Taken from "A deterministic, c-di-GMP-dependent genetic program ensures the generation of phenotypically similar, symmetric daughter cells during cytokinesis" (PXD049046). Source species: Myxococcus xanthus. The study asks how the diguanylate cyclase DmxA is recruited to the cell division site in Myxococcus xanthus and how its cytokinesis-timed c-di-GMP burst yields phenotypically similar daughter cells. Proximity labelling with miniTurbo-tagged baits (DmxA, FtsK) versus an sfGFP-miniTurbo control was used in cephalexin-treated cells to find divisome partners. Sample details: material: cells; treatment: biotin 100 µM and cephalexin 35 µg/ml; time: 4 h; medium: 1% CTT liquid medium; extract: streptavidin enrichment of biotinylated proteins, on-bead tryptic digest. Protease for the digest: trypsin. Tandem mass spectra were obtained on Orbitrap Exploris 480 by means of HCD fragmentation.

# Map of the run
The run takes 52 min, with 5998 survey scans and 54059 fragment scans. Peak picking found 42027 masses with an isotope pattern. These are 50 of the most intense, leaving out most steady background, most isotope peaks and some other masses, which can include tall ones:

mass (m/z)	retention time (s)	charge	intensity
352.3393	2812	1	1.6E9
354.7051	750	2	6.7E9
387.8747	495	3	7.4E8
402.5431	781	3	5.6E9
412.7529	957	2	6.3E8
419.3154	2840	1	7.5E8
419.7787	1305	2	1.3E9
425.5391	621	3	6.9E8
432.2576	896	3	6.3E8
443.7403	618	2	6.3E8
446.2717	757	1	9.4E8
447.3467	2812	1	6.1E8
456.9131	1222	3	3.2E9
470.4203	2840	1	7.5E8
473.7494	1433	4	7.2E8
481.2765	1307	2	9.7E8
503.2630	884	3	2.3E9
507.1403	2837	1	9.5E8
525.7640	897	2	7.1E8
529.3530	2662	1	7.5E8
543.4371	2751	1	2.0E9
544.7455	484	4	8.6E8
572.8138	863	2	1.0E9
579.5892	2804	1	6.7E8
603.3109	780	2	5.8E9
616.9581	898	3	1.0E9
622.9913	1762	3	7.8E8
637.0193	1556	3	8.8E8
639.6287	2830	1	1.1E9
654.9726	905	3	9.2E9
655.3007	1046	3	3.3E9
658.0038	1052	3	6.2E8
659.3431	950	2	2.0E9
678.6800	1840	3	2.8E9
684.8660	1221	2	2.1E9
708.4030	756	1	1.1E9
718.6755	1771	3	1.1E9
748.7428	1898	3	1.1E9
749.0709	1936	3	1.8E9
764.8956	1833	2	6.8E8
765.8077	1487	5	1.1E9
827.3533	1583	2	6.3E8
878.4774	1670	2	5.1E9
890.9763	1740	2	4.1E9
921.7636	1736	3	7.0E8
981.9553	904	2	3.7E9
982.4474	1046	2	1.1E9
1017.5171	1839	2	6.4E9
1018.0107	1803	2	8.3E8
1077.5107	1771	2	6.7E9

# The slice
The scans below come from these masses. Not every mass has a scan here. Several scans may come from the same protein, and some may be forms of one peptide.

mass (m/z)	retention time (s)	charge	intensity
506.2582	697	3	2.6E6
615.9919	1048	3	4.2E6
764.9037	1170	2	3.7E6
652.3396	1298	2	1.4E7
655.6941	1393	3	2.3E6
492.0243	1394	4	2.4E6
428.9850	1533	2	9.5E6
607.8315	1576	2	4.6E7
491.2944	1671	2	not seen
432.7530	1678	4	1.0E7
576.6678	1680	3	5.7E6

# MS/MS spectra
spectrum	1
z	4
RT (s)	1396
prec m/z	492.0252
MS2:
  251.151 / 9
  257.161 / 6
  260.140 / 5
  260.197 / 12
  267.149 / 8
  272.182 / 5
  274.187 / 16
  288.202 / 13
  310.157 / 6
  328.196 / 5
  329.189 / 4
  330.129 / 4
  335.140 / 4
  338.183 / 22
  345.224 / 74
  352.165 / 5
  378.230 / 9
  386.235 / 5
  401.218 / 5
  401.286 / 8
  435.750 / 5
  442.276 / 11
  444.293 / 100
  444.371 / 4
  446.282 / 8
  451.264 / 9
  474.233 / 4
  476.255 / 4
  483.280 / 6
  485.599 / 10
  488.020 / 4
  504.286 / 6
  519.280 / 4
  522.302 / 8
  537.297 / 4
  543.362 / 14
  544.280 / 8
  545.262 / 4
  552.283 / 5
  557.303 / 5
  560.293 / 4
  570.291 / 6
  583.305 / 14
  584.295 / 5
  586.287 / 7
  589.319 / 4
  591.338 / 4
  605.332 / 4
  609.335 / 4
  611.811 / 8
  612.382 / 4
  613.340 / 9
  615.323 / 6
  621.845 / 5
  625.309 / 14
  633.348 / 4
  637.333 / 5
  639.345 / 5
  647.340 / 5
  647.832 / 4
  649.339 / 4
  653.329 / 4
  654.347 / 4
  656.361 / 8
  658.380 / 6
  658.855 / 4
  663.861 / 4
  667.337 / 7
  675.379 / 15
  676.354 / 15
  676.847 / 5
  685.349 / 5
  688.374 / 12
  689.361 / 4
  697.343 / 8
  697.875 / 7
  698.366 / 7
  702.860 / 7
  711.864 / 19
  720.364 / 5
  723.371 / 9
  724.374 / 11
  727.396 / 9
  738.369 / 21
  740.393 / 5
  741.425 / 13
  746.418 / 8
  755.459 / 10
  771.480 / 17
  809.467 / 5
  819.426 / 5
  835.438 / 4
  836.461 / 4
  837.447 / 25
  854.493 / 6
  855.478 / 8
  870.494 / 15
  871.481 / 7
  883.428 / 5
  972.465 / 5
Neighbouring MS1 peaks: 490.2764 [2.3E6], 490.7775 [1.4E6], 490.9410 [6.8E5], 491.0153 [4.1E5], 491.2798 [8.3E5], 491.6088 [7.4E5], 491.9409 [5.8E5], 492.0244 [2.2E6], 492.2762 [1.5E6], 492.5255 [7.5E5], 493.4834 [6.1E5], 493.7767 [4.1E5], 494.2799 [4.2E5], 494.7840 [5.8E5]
Suggested sequence: TVHLASEVKAEEGAVVAVR, 0.99
From: DUF1611 domain-containing protein (MXAN_5109, Q1D260)
Peak labels: 251.151 [int HL], 257.161 [y2-NH3+], 272.182 [y5++], 274.187 [y2+], 328.196 [y3-NH3+], 330.129 [int AEE], 338.183 [b3+], 345.224 [y3+], 444.293 [y4+], 451.264 [b4+], 483.280 [b9++], 504.286 [b5-H2O+], 522.302 [b5+], 543.362 [y5+], 583.305 [b11++], 609.335 [b6+], 647.832 [b12++], 667.337 [b13-H2O++], 676.354 [b13++], 702.860 [b14-H2O++], 711.864 [b14++], 720.364 [b7-H2O+], 738.369 [b7+], 819.426 [b8-H2O+], 837.447 [b8+]

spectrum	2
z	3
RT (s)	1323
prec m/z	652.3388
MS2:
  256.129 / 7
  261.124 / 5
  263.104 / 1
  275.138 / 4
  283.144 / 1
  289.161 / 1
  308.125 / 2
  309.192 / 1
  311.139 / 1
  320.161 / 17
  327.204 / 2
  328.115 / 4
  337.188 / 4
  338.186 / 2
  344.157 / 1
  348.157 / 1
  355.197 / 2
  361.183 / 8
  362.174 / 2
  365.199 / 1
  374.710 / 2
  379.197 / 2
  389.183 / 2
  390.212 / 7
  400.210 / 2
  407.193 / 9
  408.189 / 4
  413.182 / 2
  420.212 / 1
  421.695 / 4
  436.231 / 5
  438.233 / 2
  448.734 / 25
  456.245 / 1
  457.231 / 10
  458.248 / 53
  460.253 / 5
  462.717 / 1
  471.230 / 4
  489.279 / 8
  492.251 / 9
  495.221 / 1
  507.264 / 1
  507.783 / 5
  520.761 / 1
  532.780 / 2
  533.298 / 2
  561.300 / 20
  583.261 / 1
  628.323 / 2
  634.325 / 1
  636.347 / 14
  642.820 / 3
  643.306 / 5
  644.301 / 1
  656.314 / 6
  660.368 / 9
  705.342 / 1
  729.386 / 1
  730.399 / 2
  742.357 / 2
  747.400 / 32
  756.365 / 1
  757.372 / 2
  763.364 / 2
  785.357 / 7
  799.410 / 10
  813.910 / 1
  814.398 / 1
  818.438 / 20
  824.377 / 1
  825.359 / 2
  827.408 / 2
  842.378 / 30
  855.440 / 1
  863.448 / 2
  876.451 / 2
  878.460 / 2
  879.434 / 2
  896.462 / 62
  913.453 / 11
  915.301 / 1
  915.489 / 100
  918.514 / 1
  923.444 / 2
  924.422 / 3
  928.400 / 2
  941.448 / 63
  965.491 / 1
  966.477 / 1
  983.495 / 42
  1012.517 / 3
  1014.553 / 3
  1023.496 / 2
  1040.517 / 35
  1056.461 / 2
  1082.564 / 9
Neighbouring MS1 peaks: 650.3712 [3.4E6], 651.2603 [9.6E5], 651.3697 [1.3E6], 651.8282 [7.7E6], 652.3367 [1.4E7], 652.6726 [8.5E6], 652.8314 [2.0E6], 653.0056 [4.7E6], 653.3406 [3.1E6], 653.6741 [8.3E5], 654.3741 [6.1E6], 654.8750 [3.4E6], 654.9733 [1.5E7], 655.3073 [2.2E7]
Suggested sequence: NALHGYEGVVPASVTVGER, 0.99
From: DUF1611 domain-containing protein (MXAN_5109, Q1D260)
Peak labels: 256.129 [int PAS], 344.157 [y3-NH3+], 355.197 [int VPAS], 361.183 [y3+], 365.199 [y7-H2O++], 413.182 [b8-NH3++], 421.695 [b8++], 436.231 [b4+], 456.245 [int PASVT], 458.248 [y9++], 460.253 [y4+], 462.717 [b9-NH3++], 471.230 [b9++], 507.783 [y10++], 520.761 [b10++], 561.300 [y5+], 628.323 [a6+], 656.314 [b6+], 660.368 [y6+], 729.386 [y7-H2O+], 747.400 [y7+], 785.357 [b7+], 818.438 [y8+], 824.377 [b8-H2O+], 825.359 [b8-NH3+], 842.378 [b8+], 876.451 [y17-H2O++], 913.453 [a9+], 915.489 [y9+], 923.444 [b9-H2O+], 924.422 [b9-NH3+], 941.448 [b9+], 1012.517 [a10+], 1014.553 [y10+], 1023.496 [b10-NH3+], 1040.517 [b10+]
Looks chimeric with: GYVSPYFVTNR, charge 2, m/z 651.83; its peaks: 289.161 [y2+], 320.161 [b3+], 390.212 [y3+], 407.193 [b4+], 489.279 [y4+], 636.347 [y5+], 799.410 [y6+], 896.462 [y7+], 983.495 [y8+], 1082.564 [y9+]

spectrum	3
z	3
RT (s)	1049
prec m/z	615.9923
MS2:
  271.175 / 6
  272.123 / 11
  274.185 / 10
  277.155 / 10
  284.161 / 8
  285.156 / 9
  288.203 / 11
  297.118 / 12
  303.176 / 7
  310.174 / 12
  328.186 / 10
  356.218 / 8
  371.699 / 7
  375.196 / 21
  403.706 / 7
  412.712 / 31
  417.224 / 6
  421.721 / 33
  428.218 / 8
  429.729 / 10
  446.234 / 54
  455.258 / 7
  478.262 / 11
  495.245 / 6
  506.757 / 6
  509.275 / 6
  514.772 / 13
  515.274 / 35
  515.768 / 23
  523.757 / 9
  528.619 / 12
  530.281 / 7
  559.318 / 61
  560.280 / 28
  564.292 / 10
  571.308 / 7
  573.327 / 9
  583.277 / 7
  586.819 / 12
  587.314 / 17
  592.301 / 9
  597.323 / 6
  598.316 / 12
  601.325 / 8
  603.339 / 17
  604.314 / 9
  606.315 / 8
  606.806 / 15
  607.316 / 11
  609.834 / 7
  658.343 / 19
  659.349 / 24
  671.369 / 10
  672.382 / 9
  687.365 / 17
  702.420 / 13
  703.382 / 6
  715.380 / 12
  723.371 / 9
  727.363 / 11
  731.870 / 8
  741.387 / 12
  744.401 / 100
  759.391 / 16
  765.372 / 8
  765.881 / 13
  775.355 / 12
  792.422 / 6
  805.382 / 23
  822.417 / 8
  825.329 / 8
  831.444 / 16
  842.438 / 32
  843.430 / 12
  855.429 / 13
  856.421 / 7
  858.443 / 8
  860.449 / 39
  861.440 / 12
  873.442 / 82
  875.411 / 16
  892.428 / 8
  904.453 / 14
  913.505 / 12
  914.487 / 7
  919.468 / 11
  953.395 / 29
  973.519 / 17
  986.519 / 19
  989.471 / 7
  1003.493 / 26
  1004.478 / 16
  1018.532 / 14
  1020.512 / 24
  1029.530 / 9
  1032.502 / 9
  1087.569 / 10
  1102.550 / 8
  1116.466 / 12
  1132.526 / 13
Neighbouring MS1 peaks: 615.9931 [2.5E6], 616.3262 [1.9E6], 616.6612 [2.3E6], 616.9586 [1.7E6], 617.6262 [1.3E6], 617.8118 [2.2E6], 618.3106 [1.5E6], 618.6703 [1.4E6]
Suggested sequence: KAAASTQTTLEGQLAEAR, 0.99
From: Adventurous-gliding motility protein Z (aglZ, Q1D823)
Peak labels: 271.175 [b3+], 272.123 [int AEA], 375.196 [y3+], 421.721 [b9-H2O++], 428.218 [y4-H2O+], 446.234 [y4+], 478.262 [b10-H2O++], 559.318 [y5+], 658.343 [b7+], 687.365 [y6+], 727.363 [y7-NH3+], 741.387 [b8-H2O+], 744.401 [y7+], 759.391 [b8+], 842.438 [b9-H2O+], 843.430 [b9-NH3+], 855.429 [y8-H2O+], 856.421 [y8-NH3+], 860.449 [b9+], 873.442 [y8+], 973.519 [b10+], 986.519 [y9+], 1087.569 [y10+]

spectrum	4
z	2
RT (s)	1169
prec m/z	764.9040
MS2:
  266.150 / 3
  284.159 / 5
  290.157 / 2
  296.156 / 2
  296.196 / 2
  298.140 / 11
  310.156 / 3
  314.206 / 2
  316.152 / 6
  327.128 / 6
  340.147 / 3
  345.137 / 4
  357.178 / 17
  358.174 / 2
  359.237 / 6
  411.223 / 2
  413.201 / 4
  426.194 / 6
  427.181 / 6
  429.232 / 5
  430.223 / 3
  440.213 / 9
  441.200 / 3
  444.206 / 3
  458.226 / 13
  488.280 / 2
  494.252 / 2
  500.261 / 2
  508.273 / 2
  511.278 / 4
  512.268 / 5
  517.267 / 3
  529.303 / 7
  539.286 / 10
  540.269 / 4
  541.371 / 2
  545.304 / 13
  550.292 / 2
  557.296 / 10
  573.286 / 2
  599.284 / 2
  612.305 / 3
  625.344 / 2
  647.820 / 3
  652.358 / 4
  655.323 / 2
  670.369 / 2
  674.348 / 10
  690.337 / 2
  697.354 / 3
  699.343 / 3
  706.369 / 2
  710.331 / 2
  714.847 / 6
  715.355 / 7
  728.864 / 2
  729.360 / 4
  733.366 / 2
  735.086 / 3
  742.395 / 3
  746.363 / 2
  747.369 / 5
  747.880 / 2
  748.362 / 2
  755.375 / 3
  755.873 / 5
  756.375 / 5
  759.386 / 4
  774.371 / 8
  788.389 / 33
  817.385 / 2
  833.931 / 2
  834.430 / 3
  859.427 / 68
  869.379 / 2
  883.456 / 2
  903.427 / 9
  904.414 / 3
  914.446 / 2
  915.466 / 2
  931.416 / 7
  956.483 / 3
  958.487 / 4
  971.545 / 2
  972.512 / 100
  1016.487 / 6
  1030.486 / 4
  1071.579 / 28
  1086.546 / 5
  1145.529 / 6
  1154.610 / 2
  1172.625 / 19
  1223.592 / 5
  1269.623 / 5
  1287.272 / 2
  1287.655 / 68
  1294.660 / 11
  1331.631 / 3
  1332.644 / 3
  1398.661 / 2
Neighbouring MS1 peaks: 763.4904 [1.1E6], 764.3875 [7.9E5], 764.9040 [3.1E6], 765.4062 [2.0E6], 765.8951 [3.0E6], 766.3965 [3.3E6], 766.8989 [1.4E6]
Suggested sequence: LQDTVLANEGEIAR, 0.99
From: Adventurous-gliding motility protein Z (aglZ, Q1D823)
Peak labels: 296.196 [int TVL-H2O], 298.140 [int DTV-H2O], 314.206 [int TVL], 316.152 [int DTV], 340.147 [b3-NH3+], 357.178 [b3+], 359.237 [y3+], 429.232 [int DTVL], 430.223 [y8++], 440.213 [b4-H2O+], 441.200 [b4-NH3+], 444.206 [int QDTV], 458.226 [b4+], 488.280 [y4+], 539.286 [b5-H2O+], 540.269 [b5-NH3+], 545.304 [y5+], 557.296 [b5+], 652.358 [b6-H2O+], 670.369 [b6+], 674.348 [y6+], 788.389 [y7+], 859.427 [y8+], 972.512 [y9+], 1071.579 [y10+], 1154.610 [y11-H2O+], 1172.625 [y11+], 1287.655 [y12+]

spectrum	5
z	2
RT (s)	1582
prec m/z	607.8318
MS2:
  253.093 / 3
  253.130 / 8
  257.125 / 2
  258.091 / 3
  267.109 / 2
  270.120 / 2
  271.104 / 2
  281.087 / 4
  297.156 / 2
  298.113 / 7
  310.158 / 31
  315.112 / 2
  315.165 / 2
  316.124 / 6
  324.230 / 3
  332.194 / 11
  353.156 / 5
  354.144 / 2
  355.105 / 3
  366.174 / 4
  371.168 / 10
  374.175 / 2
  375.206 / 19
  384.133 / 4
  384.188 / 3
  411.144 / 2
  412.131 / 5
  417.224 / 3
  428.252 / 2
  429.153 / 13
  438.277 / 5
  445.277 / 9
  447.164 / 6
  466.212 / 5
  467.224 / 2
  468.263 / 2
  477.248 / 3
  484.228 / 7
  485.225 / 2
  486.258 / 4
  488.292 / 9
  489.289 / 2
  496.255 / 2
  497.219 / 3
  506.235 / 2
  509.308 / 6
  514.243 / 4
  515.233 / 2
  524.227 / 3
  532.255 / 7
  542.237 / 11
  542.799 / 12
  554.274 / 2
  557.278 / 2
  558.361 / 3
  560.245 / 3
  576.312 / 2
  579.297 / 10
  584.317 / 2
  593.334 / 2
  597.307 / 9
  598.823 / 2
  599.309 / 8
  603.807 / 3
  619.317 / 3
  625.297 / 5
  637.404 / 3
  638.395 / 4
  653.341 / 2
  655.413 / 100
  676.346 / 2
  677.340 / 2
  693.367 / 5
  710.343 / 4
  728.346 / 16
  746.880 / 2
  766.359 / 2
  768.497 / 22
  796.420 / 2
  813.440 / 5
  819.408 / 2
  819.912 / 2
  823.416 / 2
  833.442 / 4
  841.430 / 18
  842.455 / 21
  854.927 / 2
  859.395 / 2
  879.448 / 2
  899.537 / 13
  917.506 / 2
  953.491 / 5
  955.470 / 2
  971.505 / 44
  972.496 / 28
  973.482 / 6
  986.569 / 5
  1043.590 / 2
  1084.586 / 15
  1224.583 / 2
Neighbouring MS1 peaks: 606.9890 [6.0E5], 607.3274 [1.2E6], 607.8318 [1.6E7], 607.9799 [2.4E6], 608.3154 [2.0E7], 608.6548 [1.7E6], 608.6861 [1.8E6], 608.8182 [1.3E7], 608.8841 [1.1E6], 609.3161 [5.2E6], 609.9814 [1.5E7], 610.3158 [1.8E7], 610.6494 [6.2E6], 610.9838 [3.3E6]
Suggested sequence: no reliable match

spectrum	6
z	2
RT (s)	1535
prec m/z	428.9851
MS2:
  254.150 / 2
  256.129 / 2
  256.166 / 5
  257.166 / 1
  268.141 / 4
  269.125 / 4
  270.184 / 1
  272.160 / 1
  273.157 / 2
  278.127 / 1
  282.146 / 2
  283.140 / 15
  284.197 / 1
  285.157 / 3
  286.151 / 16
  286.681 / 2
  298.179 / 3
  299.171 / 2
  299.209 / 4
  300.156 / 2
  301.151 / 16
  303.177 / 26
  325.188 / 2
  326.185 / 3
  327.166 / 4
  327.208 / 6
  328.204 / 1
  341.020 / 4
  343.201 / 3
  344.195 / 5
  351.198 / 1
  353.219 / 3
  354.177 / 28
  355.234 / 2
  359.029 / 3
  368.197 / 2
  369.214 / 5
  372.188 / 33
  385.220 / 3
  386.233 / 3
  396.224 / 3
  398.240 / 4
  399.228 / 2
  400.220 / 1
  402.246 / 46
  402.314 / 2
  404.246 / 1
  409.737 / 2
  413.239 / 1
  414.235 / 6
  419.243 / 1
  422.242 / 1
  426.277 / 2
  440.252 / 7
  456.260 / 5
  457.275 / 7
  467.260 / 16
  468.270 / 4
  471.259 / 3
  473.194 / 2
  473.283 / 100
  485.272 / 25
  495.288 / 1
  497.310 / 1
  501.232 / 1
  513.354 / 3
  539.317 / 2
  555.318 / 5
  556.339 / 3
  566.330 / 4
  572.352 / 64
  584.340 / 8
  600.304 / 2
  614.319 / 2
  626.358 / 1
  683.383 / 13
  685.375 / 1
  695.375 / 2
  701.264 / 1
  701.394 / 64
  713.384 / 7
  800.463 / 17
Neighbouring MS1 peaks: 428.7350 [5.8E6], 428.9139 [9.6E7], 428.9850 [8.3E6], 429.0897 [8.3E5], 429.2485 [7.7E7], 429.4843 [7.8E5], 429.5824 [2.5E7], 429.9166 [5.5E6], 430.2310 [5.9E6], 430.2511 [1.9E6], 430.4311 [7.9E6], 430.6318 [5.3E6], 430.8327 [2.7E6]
Suggested sequence: unknown
Seems to contain ions of: SAAAALVEVAVQR, charge 3, m/z 428.91; its peaks: 301.151 [b4+], 303.177 [y2+], 372.188 [b5+], 402.246 [y3+], 473.283 [y4+], 485.272 [b6+], 572.352 [y5+], 584.340 [b7+], 701.394 [y6+], 713.384 [b8+], 800.463 [y7+]

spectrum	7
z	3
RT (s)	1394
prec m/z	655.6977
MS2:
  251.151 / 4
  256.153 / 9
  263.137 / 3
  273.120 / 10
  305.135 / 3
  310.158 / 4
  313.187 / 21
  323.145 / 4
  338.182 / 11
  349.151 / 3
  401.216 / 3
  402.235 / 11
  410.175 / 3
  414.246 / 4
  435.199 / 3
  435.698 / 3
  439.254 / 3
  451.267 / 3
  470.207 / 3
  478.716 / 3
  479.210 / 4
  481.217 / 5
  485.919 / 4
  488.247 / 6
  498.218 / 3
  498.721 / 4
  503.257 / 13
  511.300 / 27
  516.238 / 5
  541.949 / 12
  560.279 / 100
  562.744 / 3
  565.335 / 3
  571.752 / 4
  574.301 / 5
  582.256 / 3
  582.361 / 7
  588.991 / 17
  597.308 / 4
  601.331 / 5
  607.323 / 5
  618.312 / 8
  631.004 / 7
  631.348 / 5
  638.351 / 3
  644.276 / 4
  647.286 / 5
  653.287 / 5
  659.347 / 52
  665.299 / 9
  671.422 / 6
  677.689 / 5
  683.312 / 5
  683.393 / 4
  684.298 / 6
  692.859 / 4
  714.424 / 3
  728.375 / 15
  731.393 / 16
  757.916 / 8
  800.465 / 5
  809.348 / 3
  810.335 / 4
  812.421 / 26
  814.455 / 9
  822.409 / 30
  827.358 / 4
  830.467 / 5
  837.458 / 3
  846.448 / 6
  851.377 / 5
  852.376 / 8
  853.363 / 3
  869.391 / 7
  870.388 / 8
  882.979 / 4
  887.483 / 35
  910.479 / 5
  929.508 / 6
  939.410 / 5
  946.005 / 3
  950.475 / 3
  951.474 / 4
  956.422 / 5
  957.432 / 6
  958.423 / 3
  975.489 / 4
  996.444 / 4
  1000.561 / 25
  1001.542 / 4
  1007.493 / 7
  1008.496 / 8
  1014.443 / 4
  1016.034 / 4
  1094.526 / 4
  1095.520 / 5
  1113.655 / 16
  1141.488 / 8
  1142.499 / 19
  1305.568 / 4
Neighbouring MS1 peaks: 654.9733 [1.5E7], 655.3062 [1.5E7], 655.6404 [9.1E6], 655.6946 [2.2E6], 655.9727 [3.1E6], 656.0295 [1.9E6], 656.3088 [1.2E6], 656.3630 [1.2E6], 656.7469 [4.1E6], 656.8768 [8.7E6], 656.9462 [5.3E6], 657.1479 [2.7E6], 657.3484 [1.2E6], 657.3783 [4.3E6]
The same neutral mass as scan 1, in a different charge state and at about the same time. Shared peaks include that scan's b3+, b4+ and b8+.
Suggested sequence: TVHLASEVKAEEGAVVAVR, 0.90
From: DUF1611 domain-containing protein (MXAN_5109, Q1D260)
Peak labels: 338.182 [b3+], 451.267 [b4+], 588.991 [y17+++], 671.422 [y7+], 757.916 [y15++], 800.465 [y8+], 814.455 [y16++], 837.458 [b8+], 846.448 [b17++], 882.979 [y17++], 887.483 [b18-NH3++], 929.508 [y9+]
Looks chimeric with: NAHSATTWSGQYVGGAEAR, charge 3, m/z 654.97; its peaks: 323.145 [b3+], 481.217 [b5+], 503.257 [y5+], 560.279 [y6+], 659.347 [y7+], 683.312 [b7+], 822.409 [y8+], 869.391 [b8+], 950.475 [y9+], 956.422 [b9+], 1007.493 [y10+], 1094.526 [y11+]

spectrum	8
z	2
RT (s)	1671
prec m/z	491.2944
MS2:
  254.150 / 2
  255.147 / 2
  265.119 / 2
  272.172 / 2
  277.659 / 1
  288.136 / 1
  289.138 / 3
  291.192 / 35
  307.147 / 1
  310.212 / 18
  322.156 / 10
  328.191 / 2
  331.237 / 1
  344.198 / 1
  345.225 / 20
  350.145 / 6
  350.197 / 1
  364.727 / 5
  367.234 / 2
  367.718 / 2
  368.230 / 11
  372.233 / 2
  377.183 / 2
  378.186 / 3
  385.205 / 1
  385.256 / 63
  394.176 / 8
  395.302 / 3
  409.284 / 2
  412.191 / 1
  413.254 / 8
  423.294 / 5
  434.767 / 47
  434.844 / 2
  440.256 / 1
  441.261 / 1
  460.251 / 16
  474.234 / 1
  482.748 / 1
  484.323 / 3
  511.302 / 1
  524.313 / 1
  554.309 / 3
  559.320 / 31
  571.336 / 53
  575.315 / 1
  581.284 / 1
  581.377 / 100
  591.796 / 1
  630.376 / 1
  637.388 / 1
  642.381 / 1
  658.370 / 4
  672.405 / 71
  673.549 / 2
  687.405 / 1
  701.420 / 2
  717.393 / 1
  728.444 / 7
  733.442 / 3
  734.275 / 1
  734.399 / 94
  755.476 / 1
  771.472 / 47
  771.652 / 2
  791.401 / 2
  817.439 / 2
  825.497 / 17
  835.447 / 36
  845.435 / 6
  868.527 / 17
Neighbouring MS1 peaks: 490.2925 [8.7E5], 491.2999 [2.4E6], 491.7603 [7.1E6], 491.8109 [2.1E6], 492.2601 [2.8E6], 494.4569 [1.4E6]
Suggested sequence: GVPFPVLPR, 0.90
From: Enoyl-CoA hydratase/isomerase family protein (MXAN_3939, Q1D5F4)
Peak labels: 254.150 [b3+], 255.147 [y2-NH3+], 272.172 [y2+], 291.192 [y5++], 344.198 [int VPF], 364.727 [y6++], 368.230 [y3-NH3+], 385.256 [y3+], 413.254 [y7++], 484.323 [y4+], 581.377 [y5+], 728.444 [y6+], 825.497 [y7+]
Looks chimeric with: LPVLVDLGR, charge 2, m/z 491.31; its peaks: 310.212 [b3+], 345.225 [y3+], 423.294 [b4+], 460.251 [y4+], 559.320 [y5+], 637.388 [b6+], 672.405 [y6+], 771.472 [y7+], 868.527 [y8+]

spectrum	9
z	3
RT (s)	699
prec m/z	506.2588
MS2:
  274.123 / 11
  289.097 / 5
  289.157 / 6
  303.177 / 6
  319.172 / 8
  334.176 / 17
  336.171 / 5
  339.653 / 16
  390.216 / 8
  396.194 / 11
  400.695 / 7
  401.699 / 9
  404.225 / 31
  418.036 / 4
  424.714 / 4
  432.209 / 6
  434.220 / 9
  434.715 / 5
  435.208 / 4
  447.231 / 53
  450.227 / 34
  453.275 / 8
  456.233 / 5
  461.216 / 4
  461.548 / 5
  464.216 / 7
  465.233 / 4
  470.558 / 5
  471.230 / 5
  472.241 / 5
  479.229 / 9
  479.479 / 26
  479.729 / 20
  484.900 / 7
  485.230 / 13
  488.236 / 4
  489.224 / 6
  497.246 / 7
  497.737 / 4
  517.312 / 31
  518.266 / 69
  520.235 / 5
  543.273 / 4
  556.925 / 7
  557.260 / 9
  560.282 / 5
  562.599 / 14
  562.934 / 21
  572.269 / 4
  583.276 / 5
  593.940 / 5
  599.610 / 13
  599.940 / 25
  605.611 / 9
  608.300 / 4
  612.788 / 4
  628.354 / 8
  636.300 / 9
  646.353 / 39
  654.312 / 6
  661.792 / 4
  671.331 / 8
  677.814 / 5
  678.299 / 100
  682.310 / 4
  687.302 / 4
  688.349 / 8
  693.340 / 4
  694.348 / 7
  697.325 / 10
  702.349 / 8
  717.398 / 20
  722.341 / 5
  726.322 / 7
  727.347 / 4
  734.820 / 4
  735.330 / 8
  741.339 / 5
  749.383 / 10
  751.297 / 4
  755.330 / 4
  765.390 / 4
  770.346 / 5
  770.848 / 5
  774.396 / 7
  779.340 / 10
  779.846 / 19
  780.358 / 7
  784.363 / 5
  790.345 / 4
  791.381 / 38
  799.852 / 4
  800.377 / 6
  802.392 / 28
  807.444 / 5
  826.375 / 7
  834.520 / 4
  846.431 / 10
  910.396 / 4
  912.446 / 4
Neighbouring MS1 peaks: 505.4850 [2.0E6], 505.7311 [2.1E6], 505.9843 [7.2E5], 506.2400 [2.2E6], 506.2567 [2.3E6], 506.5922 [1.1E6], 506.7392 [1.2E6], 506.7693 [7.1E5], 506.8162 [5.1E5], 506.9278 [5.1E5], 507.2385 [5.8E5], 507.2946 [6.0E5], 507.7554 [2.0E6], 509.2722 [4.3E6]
Suggested sequence: LDKDAQEAELTQR, 0.99
From: Adventurous-gliding motility protein Z (aglZ, Q1D823)
Peak labels: 303.177 [y2+], 336.171 [b6++], 400.695 [b7++], 404.225 [y3+], 472.241 [b4+], 479.229 [y8-NH3++], 517.312 [y4+], 543.273 [b5+], 572.269 [y10-NH3++], 646.353 [y5+], 654.312 [b6-NH3+], 671.331 [b6+], 693.340 [y12-H2O++], 702.349 [y12++], 717.398 [y6+], 800.377 [b7+], 846.431 [y7+]
Looks chimeric with: GYLC[+57.0215]AGASGR, charge 2, m/z 506.24; its peaks: 319.172 [y3+], 334.176 [b3+], 447.231 [y5+], 518.266 [y6+], 678.299 [y7+], 791.381 [y8+]

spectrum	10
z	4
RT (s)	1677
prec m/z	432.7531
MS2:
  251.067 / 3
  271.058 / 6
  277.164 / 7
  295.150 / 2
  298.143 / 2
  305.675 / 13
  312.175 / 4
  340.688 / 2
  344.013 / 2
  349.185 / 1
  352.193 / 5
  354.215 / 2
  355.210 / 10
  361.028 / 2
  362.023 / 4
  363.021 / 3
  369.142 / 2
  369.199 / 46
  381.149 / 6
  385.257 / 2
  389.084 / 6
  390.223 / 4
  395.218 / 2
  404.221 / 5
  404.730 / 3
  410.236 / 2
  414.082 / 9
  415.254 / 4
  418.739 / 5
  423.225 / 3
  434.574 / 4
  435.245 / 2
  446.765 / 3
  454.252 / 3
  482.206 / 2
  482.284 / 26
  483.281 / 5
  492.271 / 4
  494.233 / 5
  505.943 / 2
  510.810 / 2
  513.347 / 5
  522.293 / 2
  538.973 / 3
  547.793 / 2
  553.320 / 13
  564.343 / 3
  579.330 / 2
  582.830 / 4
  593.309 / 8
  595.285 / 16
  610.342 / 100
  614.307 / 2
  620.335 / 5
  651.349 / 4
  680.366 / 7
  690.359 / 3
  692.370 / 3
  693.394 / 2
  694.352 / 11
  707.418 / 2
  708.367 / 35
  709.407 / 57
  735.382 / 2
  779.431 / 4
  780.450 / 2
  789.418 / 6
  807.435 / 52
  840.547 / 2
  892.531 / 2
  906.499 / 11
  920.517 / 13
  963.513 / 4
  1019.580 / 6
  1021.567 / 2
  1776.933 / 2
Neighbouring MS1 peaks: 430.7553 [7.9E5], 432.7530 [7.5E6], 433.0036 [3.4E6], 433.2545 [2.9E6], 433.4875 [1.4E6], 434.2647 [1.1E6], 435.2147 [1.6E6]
Suggested sequence: LVTLHAGDIVVGALGHR, 0.99
From: DUF1611 domain-containing protein (MXAN_5109, Q1D260)
Peak labels: 277.164 [y5++], 295.150 [y2-NH3+], 305.675 [y6++], 312.175 [y2+], 355.210 [y7++], 369.199 [y3+], 381.149 [int HAGD], 395.218 [b8-H2O++], 404.221 [b8++], 434.574 [y13+++], 482.284 [y4+], 538.973 [y16+++], 553.320 [y5+], 564.343 [b5+], 579.330 [b12-H2O++], 582.830 [y12++], 593.309 [y6-NH3+], 610.342 [y6+], 651.349 [y13++], 709.407 [y7+], 789.418 [b8-H2O+], 807.435 [b8+], 892.531 [a9+], 920.517 [b9+], 1019.580 [b10+]

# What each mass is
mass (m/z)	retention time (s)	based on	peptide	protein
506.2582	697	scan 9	LDKDAQEAELTQR	aglZ
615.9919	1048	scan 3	KAAASTQTTLEGQLAEAR	aglZ
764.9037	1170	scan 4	LQDTVLANEGEIAR	aglZ
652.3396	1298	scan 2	NALHGYEGVVPASVTVGER	DUF1611 domain-containing protein (Q1D260)
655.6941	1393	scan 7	TVHLASEVKAEEGAVVAVR	DUF1611 domain-containing protein (Q1D260)
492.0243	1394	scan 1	TVHLASEVKAEEGAVVAVR	DUF1611 domain-containing protein (Q1D260)
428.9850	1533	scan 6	unlabelled	-
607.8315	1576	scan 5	unlabelled	-
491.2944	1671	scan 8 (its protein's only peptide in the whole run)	GVPFPVLPR	Enoyl-CoA hydratase/isomerase family protein (Q1D5F4) (rests on one peptide)
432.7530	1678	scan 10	LVTLHAGDIVVGALGHR	DUF1611 domain-containing protein (Q1D260)
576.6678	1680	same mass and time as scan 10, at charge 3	LVTLHAGDIVVGALGHR	DUF1611 domain-containing protein (Q1D260)

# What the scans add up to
- Scans 1, 2, 7 and 10: 3 peptides of DUF1611 domain-containing protein (MXAN_5109, Q1D260). These scans cover residues 20-38 and 56-91 of its 353 residues.
- Scans 3, 4 and 9: 3 peptides of Adventurous-gliding motility protein Z (aglZ, Q1D823). These scans cover residues 364-377, 483-495 and 928-945 of its 1395 residues.